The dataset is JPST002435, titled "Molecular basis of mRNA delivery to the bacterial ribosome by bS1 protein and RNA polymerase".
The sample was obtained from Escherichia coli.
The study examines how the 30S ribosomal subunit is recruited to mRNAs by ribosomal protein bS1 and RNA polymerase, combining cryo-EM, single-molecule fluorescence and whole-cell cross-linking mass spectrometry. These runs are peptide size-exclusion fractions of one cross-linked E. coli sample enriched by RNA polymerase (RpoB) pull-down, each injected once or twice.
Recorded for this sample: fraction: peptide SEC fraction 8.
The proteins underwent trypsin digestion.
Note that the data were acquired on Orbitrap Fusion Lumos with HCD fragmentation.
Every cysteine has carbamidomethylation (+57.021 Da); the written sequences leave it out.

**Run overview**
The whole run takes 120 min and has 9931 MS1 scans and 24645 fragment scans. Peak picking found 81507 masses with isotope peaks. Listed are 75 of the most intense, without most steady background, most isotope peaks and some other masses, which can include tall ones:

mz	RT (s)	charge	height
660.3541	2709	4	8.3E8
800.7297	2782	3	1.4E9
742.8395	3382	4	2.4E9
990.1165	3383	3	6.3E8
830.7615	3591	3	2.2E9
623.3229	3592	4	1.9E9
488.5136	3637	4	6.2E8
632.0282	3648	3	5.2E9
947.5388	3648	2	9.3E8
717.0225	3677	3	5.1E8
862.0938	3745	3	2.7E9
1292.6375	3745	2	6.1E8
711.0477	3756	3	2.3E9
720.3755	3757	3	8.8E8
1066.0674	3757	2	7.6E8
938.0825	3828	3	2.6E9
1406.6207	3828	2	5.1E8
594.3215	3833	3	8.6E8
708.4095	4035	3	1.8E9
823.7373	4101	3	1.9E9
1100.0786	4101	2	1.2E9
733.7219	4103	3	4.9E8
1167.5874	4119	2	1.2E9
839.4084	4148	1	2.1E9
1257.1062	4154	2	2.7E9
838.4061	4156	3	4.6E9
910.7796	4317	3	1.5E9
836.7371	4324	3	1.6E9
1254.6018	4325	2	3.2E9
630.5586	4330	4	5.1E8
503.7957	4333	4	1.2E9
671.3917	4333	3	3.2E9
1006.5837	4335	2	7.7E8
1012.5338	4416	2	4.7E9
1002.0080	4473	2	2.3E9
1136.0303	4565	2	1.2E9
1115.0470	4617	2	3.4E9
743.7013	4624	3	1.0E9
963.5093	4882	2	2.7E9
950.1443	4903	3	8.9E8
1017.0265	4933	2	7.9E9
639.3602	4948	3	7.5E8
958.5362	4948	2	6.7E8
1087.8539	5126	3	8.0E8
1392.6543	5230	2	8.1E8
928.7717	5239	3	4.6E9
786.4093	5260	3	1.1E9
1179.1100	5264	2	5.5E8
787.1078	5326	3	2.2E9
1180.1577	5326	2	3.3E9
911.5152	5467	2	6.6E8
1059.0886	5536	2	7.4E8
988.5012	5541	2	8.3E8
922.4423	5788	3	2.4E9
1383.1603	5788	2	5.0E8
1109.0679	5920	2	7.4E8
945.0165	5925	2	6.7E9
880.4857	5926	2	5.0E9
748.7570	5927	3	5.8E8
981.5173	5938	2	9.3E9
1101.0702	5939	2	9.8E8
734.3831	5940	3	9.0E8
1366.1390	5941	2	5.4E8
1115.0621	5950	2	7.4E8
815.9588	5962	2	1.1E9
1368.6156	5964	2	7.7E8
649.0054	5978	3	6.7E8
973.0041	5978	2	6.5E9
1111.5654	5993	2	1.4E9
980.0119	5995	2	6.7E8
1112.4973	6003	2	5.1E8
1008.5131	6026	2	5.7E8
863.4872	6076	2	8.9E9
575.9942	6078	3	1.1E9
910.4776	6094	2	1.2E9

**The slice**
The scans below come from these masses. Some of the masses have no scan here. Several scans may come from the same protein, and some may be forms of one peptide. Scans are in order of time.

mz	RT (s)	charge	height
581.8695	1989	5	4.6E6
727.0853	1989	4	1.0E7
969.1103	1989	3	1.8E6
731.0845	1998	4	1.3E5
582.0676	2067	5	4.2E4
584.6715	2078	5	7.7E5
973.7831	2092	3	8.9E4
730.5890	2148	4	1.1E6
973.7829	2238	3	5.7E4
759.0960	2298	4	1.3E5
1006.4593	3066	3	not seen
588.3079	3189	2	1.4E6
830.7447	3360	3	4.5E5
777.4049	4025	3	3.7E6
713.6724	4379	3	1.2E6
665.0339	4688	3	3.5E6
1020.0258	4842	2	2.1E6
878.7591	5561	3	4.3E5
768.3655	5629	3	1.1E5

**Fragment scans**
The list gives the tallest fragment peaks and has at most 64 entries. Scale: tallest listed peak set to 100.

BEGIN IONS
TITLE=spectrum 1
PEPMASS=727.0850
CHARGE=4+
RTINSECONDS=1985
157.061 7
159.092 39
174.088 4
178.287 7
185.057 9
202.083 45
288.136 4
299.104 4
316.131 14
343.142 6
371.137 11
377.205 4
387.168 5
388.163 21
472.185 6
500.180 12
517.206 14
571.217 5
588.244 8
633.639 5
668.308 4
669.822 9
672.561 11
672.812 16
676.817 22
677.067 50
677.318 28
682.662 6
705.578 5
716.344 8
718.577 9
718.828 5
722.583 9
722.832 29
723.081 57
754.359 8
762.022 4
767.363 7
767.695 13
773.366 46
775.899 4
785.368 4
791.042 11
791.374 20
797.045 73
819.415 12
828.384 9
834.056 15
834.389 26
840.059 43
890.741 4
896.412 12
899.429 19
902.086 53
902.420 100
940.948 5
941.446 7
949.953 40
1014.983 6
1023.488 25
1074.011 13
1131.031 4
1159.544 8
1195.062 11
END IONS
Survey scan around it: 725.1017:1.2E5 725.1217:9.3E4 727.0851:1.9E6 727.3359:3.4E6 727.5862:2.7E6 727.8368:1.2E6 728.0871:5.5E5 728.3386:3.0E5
Ranking:
  SNWEAGNTFTCSVLHEGLHNHHTEK (confidence 0.99)
Identified fragments: 377.21 [y3], 902.42 [y7], 669.82 [y11(2+)], 775.90 [y13(2+)], 819.42 [y14(2+)], 899.43 [y15(2+)], 949.95 [y16(2+)], 633.64 [y16(3+)], 1023.49 [y17(2+)], 682.66 [y17(3+)], 1074.01 [y18(2+)], 716.34 [y18(3+)], 1131.03 [y19(2+)], 754.36 [y19(3+)], 1159.54 [y20(2+)], 773.37 [y20(3+)], 1195.06 [y21(2+)], 797.05 [y21(3+)], 840.06 [y22(3+)], 902.09 [y23(3+)], 676.82 [y23(4+)], 202.08 [b2], 388.16 [b3], 517.21 [b4], 588.24 [b5], 940.95 [y16-H2O(2+)], 941.45 [y16-NH3(2+)], 1014.98 [y17-NH3(2+)], 185.06 [b2-NH3], 371.14 [b3-NH3], 500.18 [b4-NH3], 571.22 [b5-NH3], 174.09 [a2], 722.58 [prec-H2O(4+)], 722.83 [prec-NH3(4+)], 288.14 [internal WE-CO], 316.13 [internal WE], 387.17 [internal WEA], 159.09 [imm W], 677.07 [y23(4+) M+1], 677.32 [y23(4+) M+2], 723.08 [prec-NH3(4+) M+1]

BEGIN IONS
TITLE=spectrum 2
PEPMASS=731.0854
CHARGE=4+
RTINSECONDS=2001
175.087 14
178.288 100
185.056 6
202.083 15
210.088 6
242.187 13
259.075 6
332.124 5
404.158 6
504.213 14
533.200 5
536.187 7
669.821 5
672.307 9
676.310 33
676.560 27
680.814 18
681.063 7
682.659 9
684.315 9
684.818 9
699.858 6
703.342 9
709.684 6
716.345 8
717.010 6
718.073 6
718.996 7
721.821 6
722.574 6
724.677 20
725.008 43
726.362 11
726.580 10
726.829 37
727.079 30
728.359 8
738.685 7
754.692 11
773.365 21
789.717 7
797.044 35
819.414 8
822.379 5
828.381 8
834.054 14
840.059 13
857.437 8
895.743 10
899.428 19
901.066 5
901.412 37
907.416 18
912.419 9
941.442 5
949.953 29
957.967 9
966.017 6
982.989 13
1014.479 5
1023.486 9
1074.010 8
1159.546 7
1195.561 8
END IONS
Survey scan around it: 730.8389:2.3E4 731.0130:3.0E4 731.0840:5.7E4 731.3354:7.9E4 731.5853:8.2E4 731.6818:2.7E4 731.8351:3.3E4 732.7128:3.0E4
Ranking:
  SNW(ox)EAGNTFTCSVLHEGLHNHHTEK (confidence 0.40)
  something else (confidence 0.60)
Identified fragments: 669.82 [y11(2+)], 726.36 [y12(2+)], 819.41 [y14(2+)], 899.43 [y15(2+)], 949.95 [y16(2+)], 1023.49 [y17(2+)], 682.66 [y17(3+)], 1074.01 [y18(2+)], 716.35 [y18(3+)], 1159.55 [y20(2+)], 773.37 [y20(3+)], 797.04 [y21(3+)], 840.06 [y22(3+)], 907.42 [y23(3+)], 680.81 [y23(4+)], 202.08 [b2], 404.16 [b3], 533.20 [b4], 941.44 [y16-NH3(2+)], 1014.48 [y17-H2O(2+)], 185.06 [b2-NH3], 726.58 [prec-H2O(4+)], 726.83 [prec-NH3(4+)], 681.06 [y23(4+) M+1], 727.08 [prec-NH3(4+) M+1]

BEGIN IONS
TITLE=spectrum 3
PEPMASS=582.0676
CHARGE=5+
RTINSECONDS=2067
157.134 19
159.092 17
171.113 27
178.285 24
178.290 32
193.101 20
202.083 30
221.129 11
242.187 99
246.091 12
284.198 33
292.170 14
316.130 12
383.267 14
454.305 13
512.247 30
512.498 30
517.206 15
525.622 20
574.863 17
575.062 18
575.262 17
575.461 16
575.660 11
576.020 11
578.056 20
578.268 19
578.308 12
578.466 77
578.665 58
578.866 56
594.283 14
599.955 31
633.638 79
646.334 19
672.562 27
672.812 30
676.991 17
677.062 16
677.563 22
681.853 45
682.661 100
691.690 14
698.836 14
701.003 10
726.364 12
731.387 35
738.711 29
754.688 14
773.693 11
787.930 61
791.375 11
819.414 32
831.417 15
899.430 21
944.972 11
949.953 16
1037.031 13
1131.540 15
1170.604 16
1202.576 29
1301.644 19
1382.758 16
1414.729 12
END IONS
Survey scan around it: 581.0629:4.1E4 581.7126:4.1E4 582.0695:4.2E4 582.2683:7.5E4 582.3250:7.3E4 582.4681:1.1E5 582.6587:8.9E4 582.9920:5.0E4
Compared with scan 1, this peptide measures about 0.99 Da heavier. Recurring here: scan 1's b2, b4, y14(2+), y15(2+), y16(2+), y16(3+) and y17(3+). Shifted by that mass, divided by the ion's charge: that scan's y19(3+) to 754.69, y20(3+) to 773.69.
Ranking:
  SNWEAGN(deam)TFTCSVLHEGLHNHHTEK (confidence 0.55)
  SNWEAGNTFTCSVLHEGLHNHHTEK isolated at M+1 (confidence 0.15)
  something else (confidence 0.30)
Identified fragments for the first candidate: 726.36 [y12(2+)], 819.41 [y14(2+)], 899.43 [y15(2+)], 599.96 [y15(3+)], 949.95 [y16(2+)], 633.64 [y16(3+)], 682.66 [y17(3+)], 754.69 [y19(3+)], 773.69 [y20(3+)], 202.08 [b2], 517.21 [b4], 578.47 [prec-H2O(5+)], 578.67 [prec-NH3(5+)], 159.09 [imm W], 578.87 [prec-NH3(5+) M+1]

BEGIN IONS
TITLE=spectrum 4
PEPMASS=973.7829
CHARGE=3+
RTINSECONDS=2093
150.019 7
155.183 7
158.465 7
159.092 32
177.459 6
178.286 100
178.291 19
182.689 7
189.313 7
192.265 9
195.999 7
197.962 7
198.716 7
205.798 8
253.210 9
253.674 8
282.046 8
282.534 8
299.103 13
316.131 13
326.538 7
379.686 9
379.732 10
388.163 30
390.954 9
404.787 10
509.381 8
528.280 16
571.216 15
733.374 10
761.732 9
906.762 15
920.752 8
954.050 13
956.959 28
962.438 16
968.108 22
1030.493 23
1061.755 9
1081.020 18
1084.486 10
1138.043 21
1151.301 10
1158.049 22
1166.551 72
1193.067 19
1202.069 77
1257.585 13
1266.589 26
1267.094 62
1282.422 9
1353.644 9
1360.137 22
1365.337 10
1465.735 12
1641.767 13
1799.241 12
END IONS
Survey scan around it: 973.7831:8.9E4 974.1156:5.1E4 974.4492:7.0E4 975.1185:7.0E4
Ranking:
  SNWEAGNTFTCSVLHEGLHNHHTE(me)K (confidence 0.35)
  something else (confidence 0.65)
Identified fragments: 528.28 [y4], 1465.74 [y12], 733.37 [y12(2+)], 956.96 [y16(2+)], 1030.49 [y17(2+)], 1081.02 [y18(2+)], 1138.04 [y19(2+)], 1166.55 [y20(2+)], 1202.07 [y21(2+)], 1266.59 [y22(2+)], 906.76 [y23(3+)], 388.16 [b3], 1158.05 [y20-NH3(2+)], 1193.07 [y21-H2O(2+)], 1257.59 [y22-H2O(2+)], 571.22 [b5-NH3], 968.11 [prec-NH3(3+)], 316.13 [internal WE], 159.09 [imm W], 1267.09 [y22(2+) M+1]

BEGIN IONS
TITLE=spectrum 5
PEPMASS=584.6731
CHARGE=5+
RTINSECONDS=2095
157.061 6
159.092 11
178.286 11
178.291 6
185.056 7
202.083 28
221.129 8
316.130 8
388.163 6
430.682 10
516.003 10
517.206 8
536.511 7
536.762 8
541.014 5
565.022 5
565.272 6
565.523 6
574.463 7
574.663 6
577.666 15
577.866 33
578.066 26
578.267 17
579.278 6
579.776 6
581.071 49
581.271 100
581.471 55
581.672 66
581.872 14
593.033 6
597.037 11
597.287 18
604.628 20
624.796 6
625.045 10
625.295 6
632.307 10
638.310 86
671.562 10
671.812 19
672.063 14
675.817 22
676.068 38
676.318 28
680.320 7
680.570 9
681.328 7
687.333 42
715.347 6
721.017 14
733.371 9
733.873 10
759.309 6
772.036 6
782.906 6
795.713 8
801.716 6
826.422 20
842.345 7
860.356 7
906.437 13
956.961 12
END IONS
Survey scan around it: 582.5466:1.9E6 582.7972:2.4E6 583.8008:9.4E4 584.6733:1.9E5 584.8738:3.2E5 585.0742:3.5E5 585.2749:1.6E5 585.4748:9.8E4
Ranking:
  SNWEAGNTFTCSVLHE(me)GLHNHHTEK (confidence 0.20)
  SNWEAGNTFTCSVLHEGLHNHHTE(me)K (confidence 0.15)
  something else (confidence 0.65)
Identified fragments for the first candidate: 733.37 [y12(2+)], 782.91 [y13(2+)], 826.42 [y14(2+)], 906.44 [y15(2+)], 604.63 [y15(3+)], 956.96 [y16(2+)], 638.31 [y16(3+)], 687.33 [y17(3+)], 721.02 [y18(3+)], 801.72 [y21(3+)], 202.08 [b2], 388.16 [b3], 517.21 [b4], 759.31 [b7], 860.36 [b8], 185.06 [b2-NH3], 842.35 [b8-H2O], 581.07 [prec-H2O(5+)], 581.27 [prec-NH3(5+)], 316.13 [internal WE], 159.09 [imm W], 581.47 [prec-NH3(5+) M+1], 581.67 [prec-NH3(5+) M+2], 581.87 [prec-NH3(5+) M+3], 733.87 [y12(2+) M+1]

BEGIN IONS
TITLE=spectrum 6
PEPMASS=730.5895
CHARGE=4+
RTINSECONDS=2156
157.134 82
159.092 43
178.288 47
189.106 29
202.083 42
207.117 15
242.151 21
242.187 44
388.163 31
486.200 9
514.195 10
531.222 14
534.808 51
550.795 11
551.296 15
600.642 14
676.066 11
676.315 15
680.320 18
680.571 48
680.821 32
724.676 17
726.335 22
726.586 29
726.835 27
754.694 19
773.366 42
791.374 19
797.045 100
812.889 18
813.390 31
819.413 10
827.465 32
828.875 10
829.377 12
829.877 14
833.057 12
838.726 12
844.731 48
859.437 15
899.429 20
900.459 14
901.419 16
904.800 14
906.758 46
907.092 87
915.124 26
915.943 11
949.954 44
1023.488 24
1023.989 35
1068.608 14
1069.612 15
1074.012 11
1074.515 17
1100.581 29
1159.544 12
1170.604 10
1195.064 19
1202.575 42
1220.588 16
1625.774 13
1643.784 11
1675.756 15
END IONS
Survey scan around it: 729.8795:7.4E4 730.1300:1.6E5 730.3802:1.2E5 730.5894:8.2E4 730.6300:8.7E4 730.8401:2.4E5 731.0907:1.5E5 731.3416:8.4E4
Ranking:
  SNWE(me)AGNTFTCSVLHEGLHNHHTEK (confidence 0.40)
  something else (confidence 0.60)
Identified fragments: 189.11 [y3(2+)], 819.41 [y14(2+)], 899.43 [y15(2+)], 949.95 [y16(2+)], 1023.49 [y17(2+)], 1074.01 [y18(2+)], 1159.54 [y20(2+)], 773.37 [y20(3+)], 1195.06 [y21(2+)], 797.05 [y21(3+)], 844.73 [y22(3+)], 906.76 [y23(3+)], 680.32 [y23(4+)], 202.08 [b2], 388.16 [b3], 531.22 [b4], 514.20 [b4-NH3], 726.34 [prec-NH3(4+)], 159.09 [imm W], 680.57 [y23(4+) M+1], 680.82 [y23(4+) M+2], 726.59 [prec-NH3(4+) M+1], 726.84 [prec-NH3(4+) M+2], 907.09 [y23(3+) M+1], 1023.99 [y17(2+) M+1], 1074.52 [y18(2+) M+1]

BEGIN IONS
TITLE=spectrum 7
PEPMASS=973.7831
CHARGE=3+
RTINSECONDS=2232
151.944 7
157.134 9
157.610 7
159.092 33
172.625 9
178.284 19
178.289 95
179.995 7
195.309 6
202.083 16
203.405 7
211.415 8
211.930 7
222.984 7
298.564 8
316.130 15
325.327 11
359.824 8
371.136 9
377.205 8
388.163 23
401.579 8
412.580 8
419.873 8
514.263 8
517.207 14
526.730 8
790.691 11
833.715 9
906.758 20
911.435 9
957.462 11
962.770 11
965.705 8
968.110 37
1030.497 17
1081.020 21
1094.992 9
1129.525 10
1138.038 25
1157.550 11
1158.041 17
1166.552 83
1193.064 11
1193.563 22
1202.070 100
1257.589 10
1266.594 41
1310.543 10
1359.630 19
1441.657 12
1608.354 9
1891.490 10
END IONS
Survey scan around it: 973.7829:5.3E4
Ranking:
  SNWEAGNTFTCSVLHE(me)GLHNHHTEK (confidence 0.30)
  something else (confidence 0.70)
Identified fragments: 377.21 [y3], 514.26 [y4], 1030.50 [y17(2+)], 1081.02 [y18(2+)], 1138.04 [y19(2+)], 1166.55 [y20(2+)], 1202.07 [y21(2+)], 1266.59 [y22(2+)], 1359.63 [y23(2+)], 906.76 [y23(3+)], 202.08 [b2], 388.16 [b3], 517.21 [b4], 1129.53 [y19-NH3(2+)], 1157.55 [y20-H2O(2+)], 1158.04 [y20-NH3(2+)], 1193.06 [y21-H2O(2+)], 1193.56 [y21-NH3(2+)], 1257.59 [y22-H2O(2+)], 371.14 [b3-NH3], 968.11 [prec-NH3(3+)], 316.13 [internal WE], 159.09 [imm W]

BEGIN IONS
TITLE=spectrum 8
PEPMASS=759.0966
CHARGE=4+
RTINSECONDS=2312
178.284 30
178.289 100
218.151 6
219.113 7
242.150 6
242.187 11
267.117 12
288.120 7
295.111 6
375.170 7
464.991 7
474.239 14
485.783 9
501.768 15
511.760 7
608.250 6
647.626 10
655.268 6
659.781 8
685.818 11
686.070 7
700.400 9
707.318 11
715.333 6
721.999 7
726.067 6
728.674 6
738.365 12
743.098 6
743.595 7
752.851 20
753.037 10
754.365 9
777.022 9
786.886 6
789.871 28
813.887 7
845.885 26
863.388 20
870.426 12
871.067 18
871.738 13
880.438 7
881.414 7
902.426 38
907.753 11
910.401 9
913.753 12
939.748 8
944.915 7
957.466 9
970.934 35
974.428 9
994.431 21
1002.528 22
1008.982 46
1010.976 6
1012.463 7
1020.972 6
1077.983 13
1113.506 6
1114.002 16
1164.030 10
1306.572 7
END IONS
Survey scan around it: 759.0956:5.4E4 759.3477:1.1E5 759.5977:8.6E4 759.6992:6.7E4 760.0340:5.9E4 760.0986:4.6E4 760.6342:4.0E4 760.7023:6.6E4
Ranking:
  YMQGQVTADVSQM(ox)AEDQHLLAAHCDAK (confidence 0.90)
Protein: tRNA-modifying protein YgfZ (ygfZ, P0ADE8)
Identified fragments: 218.15 [y2], 789.87 [y14(2+)], 863.39 [y15(2+)], 970.93 [y17(2+)], 647.63 [y17(3+)], 1077.98 [y19(2+)], 1113.51 [y20(2+)], 1164.03 [y21(2+)], 871.07 [y24(3+)], 913.75 [y25(3+)], 295.11 [b2], 608.25 [b5], 707.32 [b6], 994.43 [b9], 267.12 [a2], 743.10 [prec-CH4SO(4+)], 288.12 [internal TAD], 1114.00 [y20(2+) M+1]

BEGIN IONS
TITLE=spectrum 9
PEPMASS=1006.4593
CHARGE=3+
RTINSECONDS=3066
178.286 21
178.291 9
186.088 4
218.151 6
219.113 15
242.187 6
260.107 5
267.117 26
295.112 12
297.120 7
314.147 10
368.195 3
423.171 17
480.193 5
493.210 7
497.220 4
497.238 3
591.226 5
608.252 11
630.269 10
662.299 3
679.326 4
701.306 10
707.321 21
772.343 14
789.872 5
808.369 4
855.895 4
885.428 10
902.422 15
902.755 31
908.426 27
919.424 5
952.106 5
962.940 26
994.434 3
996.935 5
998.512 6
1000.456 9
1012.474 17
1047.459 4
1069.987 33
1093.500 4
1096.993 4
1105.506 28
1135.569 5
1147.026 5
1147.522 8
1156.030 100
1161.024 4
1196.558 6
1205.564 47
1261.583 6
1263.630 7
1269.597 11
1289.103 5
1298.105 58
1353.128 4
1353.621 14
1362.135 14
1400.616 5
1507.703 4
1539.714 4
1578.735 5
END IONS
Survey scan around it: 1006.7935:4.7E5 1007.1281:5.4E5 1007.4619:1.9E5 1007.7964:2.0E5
Compared with scan 8, the neutral mass is about 16.00 Da lighter. Shared peaks include that scan's b2, b5, b6, b9, y2 and y14(2+). Shifted by that mass, divided by the ion's charge: that scan's y17(2+) to 962.94, y19(2+) to 1069.99, y20(2+) to 1105.51, y21(2+) to 1156.03, y25(3+) to 908.43.
Ranking:
  YMQGQVTADVSQMAEDQHLLAAHCDAK (confidence 0.99)
Protein: tRNA-modifying protein YgfZ (ygfZ, P0ADE8)
Identified fragments: 218.15 [y2], 493.21 [y4], 630.27 [y5], 701.31 [y6], 772.34 [y7], 885.43 [y8], 998.51 [y9], 1135.57 [y10], 1263.63 [y11], 1507.70 [y13], 1578.74 [y14], 789.87 [y14(2+)], 919.42 [y16(2+)], 962.94 [y17(2+)], 1012.47 [y18(2+)], 1069.99 [y19(2+)], 1105.51 [y20(2+)], 1156.03 [y21(2+)], 1205.56 [y22(2+)], 1269.60 [y23(2+)], 1298.11 [y24(2+)], 1362.14 [y25(2+)], 908.43 [y25(3+)], 952.11 [y26(3+)], 295.11 [b2], 423.17 [b3], 480.19 [b4], 608.25 [b5], 707.32 [b6], 808.37 [b7], 994.43 [b9], 1093.50 [b10], 1400.62 [b25(2+)], 1096.99 [y20-NH3(2+)], 1147.03 [y21-H2O(2+)], 1147.52 [y21-NH3(2+)], 1196.56 [y22-H2O(2+)], 1289.10 [y24-H2O(2+)], 1353.13 [y25-H2O(2+)], 1353.62 [y25-NH3(2+)], 591.23 [b5-NH3], 267.12 [a2], 679.33 [a6], 1000.46 [prec-H2O(3+)], 186.09 [internal QG], 260.11 [internal MQ], 314.15 [internal QGQ]

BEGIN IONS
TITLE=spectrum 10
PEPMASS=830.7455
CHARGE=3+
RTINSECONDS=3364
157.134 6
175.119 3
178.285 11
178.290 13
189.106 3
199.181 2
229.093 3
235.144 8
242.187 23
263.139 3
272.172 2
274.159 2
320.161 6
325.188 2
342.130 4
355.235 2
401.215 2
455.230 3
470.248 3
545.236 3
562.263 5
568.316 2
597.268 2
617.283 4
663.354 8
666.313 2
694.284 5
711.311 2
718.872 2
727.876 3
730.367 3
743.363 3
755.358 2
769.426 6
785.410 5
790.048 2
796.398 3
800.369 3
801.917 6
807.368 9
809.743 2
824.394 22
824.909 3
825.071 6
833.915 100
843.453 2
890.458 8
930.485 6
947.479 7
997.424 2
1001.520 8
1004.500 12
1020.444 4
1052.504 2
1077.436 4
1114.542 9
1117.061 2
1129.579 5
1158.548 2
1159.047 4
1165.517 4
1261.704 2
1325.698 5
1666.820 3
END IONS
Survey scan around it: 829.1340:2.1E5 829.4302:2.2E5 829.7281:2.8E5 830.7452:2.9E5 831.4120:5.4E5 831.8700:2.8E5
Ranking:
  VYGYNNIPDEPVQASLIM(ox)GTHR (confidence 0.99)
Protein: Phenylalanine--tRNA ligase beta subunit (pheT, Q8XE32)
Identified fragments: 175.12 [y1], 470.25 [y4], 617.28 [y5], 730.37 [y6], 843.45 [y7], 930.49 [y8], 1001.52 [y9], 1129.58 [y10], 1325.70 [y12], 663.35 [y12(2+)], 727.88 [y13(2+)], 1666.82 [y15], 833.92 [y15(2+)], 890.46 [y16(2+)], 947.48 [y17(2+)], 1004.50 [y18(2+)], 1114.54 [y20(2+)], 743.36 [y20(3+)], 263.14 [b2], 320.16 [b3], 597.27 [b5], 711.31 [b6], 824.39 [b7], 1165.52 [b10], 1158.55 [b21(2+)], 1261.70 [y12-CH4SO], 718.87 [y13-H2O(2+)], 801.92 [y15-CH4SO(2+)], 824.91 [y15-H2O(2+)], 694.28 [b6-NH3], 807.37 [b7-NH3], 235.14 [a2], 796.40 [a7], 825.07 [prec-NH3(3+)], 229.09 [internal NN], 325.19 [internal NIP], 342.13 [internal PDE], 666.31 [internal PDEPVQ], 1159.05 [b21(2+) M+1]

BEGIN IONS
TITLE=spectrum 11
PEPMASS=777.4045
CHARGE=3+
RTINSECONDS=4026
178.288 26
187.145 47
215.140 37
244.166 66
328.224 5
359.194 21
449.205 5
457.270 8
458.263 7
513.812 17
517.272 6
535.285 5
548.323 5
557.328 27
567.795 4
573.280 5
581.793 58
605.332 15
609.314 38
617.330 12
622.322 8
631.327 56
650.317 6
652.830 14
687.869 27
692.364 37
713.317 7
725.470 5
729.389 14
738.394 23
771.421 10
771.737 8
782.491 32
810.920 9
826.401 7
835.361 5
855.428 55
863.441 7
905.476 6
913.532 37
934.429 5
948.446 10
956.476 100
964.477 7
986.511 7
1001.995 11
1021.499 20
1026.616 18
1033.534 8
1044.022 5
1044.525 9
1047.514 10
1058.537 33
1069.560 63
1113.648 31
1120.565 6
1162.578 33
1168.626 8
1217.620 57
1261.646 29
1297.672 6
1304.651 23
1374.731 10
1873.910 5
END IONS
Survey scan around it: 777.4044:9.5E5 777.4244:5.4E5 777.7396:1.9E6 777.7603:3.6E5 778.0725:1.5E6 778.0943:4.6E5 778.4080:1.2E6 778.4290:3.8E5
Ranking:
  TLLNDKGYQEVITYSFVDPK (confidence 0.99)
Protein: Phenylalanine--tRNA ligase beta subunit (pheT, Q8XE32)
Identified fragments: 244.17 [y2], 359.19 [y3], 458.26 [y4], 605.33 [y5], 692.36 [y6], 855.43 [y7], 956.48 [y8], 1069.56 [y9], 535.29 [y9(2+)], 1168.63 [y10], 1297.67 [y11], 1002.00 [y17(2+)], 1058.54 [y18(2+)], 215.14 [b2], 328.22 [b3], 905.48 [b8], 1033.53 [b9], 517.27 [b9(2+)], 1162.58 [b10], 581.79 [b10(2+)], 1261.65 [b11], 631.33 [b11(2+)], 1374.73 [b12], 687.87 [b12(2+)], 738.39 [b13(2+)], 863.44 [b15(2+)], 986.51 [b17(2+)], 1044.02 [b18(2+)], 573.28 [b10-NH3(2+)], 622.32 [b11-H2O(2+)], 729.39 [b13-H2O(2+)], 810.92 [b14-H2O(2+)], 187.15 [a2], 449.21 [internal SFVD], 1044.53 [b18(2+) M+1]
Probably mixed in: RVVVTGLGMLSPVGNTVESTWK (3+, m/z 777.43): 650.32 [y5], 725.47 [b7], 782.49 [b8], 913.53 [b9], 964.48 [y8], 1021.50 [y9], 1026.62 [b10], 1113.65 [b11], 1120.57 [y10], 1217.62 [y11], 1304.65 [y12]

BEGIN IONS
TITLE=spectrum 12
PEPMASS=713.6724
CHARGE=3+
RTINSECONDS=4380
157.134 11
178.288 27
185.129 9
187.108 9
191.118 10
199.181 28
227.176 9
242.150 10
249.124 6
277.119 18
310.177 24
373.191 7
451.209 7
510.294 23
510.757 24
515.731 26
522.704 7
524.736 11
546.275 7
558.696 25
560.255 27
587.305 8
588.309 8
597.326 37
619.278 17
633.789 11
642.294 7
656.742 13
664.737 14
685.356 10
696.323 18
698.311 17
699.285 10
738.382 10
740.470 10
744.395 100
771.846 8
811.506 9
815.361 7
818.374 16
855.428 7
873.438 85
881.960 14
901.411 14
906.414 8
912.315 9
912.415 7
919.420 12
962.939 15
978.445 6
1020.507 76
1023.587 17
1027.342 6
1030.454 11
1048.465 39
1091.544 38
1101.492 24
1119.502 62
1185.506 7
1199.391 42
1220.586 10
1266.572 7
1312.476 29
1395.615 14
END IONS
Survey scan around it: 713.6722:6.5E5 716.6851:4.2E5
Ranking:
  LAGMTGTADTEAFEFSSIYK (confidence 0.99)
Protein: Protein translocase subunit SecA (secA, P10408)
Identified fragments: 310.18 [y2], 510.29 [y4], 597.33 [y5], 744.40 [y6], 873.44 [y7], 1020.51 [y8], 510.76 [y8(2+)], 1091.54 [y9], 546.28 [y9(2+)], 1220.59 [y10], 185.13 [b2], 242.15 [b3], 373.19 [b4], 818.37 [b9], 919.42 [b10], 1048.47 [b11], 1119.50 [b12], 1266.57 [b13], 1395.62 [b14], 855.43 [y7-H2O], 901.41 [b10-H2O], 1030.45 [b11-H2O], 1101.49 [b12-H2O], 157.13 [a2], 249.12 [internal FE-CO], 277.12 [internal FE]

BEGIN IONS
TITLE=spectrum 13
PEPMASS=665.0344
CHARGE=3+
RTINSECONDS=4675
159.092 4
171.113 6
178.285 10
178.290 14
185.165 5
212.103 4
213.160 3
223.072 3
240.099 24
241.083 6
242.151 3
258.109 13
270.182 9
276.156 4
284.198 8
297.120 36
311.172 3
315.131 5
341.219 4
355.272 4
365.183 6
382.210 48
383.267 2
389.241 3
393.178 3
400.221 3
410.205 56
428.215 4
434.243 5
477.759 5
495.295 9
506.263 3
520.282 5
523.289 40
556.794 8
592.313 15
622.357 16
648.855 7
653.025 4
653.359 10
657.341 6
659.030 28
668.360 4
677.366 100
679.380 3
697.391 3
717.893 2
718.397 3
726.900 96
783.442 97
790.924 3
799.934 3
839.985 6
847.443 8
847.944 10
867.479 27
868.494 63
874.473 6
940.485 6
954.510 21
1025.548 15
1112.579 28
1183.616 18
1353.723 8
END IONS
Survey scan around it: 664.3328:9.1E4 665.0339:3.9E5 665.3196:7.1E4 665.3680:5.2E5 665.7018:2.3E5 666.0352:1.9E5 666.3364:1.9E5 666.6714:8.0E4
Ranking:
  EQGLLVGLASASPLHMLEK (confidence 0.99)
Protein: Hexitol phosphatase B (hxpB, Q7ADF8)
Identified fragments: 276.16 [y2], 389.24 [y3], 520.28 [y4], 657.34 [y5], 867.48 [y7], 434.24 [y7(2+)], 954.51 [y8], 477.76 [y8(2+)], 1025.55 [y9], 1112.58 [y10], 556.79 [y10(2+)], 1183.62 [y11], 592.31 [y11(2+)], 648.86 [y12(2+)], 1353.72 [y13], 677.37 [y13(2+)], 726.90 [y14(2+)], 783.44 [y15(2+)], 839.99 [y16(2+)], 868.49 [y17(2+)], 258.11 [b2], 315.13 [b3], 428.22 [b4], 697.39 [b7], 668.36 [y13-H2O(2+)], 717.89 [y14-H2O(2+)], 240.10 [b2-H2O], 241.08 [b2-NH3], 297.12 [b3-H2O], 410.21 [b4-H2O], 523.29 [b5-H2O], 622.36 [b6-H2O], 679.38 [b7-H2O], 400.22 [a4], 659.03 [prec-H2O(3+)], 171.11 [internal GL], 185.17 [internal LV-CO], 213.16 [internal LV], 242.15 [internal GLA], 270.18 [internal LVG], 284.20 [internal GLL], 341.22 [internal VGLA], 383.27 [internal GLLV], 718.40 [y14-H2O(2+) M+1]

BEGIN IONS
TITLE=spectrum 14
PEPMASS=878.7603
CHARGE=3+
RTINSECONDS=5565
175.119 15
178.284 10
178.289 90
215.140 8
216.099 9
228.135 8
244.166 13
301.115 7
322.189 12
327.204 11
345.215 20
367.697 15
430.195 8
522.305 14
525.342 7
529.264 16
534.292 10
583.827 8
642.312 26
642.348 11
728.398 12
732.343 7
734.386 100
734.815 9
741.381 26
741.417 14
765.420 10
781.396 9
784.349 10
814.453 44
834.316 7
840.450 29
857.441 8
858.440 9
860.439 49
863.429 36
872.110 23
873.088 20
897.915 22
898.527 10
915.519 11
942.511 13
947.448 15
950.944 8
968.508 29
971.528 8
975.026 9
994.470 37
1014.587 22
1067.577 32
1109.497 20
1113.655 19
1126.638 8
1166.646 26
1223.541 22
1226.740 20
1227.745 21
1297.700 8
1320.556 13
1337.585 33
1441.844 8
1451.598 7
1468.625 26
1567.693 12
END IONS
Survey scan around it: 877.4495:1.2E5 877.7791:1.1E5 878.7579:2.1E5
Ranking:
  LEDGQVVVQVVMNNDMEPDSIFR (confidence 0.99)
Protein: tRNA-modifying protein YgfZ (ygfZ, P0ADE8)
Identified fragments: 175.12 [y1], 322.19 [y2], 522.31 [y4], 734.39 [y6], 367.70 [y6(2+)], 863.43 [y7], 994.47 [y8], 1109.50 [y9], 1223.54 [y10], 1337.59 [y11], 1468.63 [y12], 734.82 [y12(2+)], 1567.69 [y13], 784.35 [y13(2+)], 897.92 [y15(2+)], 947.45 [y16(2+)], 642.31 [b6], 741.38 [b7], 840.45 [b8], 968.51 [b9], 1067.58 [b10], 1166.65 [b11], 1320.56 [y11-NH3], 1451.60 [y12-NH3], 215.14 [a2], 873.09 [prec-NH3(3+)], 228.14 [internal QV], 301.12 [internal DGQ], 327.20 [internal QVV]

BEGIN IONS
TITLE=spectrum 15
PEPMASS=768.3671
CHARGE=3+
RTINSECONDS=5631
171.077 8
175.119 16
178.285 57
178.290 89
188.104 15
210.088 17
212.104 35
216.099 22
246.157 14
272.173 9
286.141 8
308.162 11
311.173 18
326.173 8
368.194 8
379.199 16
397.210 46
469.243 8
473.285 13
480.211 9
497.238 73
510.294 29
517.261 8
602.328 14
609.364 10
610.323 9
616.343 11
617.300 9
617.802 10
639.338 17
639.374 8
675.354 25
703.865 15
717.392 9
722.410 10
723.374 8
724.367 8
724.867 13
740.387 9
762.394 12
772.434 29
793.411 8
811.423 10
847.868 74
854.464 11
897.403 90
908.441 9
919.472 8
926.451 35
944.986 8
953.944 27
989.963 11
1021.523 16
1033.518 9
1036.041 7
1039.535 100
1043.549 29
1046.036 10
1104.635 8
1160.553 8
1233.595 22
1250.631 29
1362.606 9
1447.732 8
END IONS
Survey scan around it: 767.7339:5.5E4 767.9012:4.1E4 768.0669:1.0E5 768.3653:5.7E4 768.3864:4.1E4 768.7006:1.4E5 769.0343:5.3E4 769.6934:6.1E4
Ranking:
  (pyro)-QITALVSNMDSLDWYNGAHGK (confidence 0.90)
Protein: Type I restriction enzyme EcoKI methylase subunit (hsdM, P08957)
Identified fragments: 1160.55 [y10], 1362.61 [y12], 847.87 [y15(2+)], 897.40 [y16(2+)], 953.94 [y17(2+)], 326.17 [b3], 397.21 [b4], 510.29 [b5], 609.36 [b6], 308.16 [b3-H2O], 379.20 [b4-H2O], 793.41 [b8-NH3]

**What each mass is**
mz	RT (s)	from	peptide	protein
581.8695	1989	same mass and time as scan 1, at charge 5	SNWEAGNTFTCSVLHEGLHNHHTEK	-
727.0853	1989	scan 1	SNWEAGNTFTCSVLHEGLHNHHTEK	-
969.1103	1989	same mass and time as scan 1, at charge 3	SNWEAGNTFTCSVLHEGLHNHHTEK	-
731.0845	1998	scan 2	SNW(ox)EAGNTFTCSVLHEGLHNHHTEK (only a guess)	-
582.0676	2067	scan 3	SNWEAGN(deam)TFTCSVLHEGLHNHHTEK (uncertain)	-
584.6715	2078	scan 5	SNWEAGNTFTCSVLHE(me)GLHNHHTEK (only a guess)	-
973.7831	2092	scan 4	SNWEAGNTFTCSVLHEGLHNHHTE(me)K (only a guess)	-
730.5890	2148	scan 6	SNWE(me)AGNTFTCSVLHEGLHNHHTEK (only a guess)	-
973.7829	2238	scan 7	SNWEAGNTFTCSVLHE(me)GLHNHHTEK (only a guess)	-
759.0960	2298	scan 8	YMQGQVTADVSQM(ox)AEDQHLLAAHCDAK	ygfZ
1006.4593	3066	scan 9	YMQGQVTADVSQMAEDQHLLAAHCDAK	ygfZ
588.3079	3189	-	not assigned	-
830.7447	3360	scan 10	VYGYNNIPDEPVQASLIM(ox)GTHR	pheT
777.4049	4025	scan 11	TLLNDKGYQEVITYSFVDPK	pheT
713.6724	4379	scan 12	LAGMTGTADTEAFEFSSIYK	secA
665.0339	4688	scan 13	EQGLLVGLASASPLHMLEK	hxpB
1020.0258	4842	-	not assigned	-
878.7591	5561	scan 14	LEDGQVVVQVVMNNDMEPDSIFR	ygfZ
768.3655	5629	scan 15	(pyro)-QITALVSNMDSLDWYNGAHGK	hsdM

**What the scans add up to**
- Scans 8, 9 and 14: 2 peptides of tRNA-modifying protein YgfZ (ygfZ, P0ADE8). These scans cover residues 40-66 and 285-307 of its 326 residues.
- Scans 10 and 11: 2 peptides of Phenylalanine--tRNA ligase beta subunit (pheT, Q8XE32). These scans cover residues 468-489 and 500-519 of its 795 residues.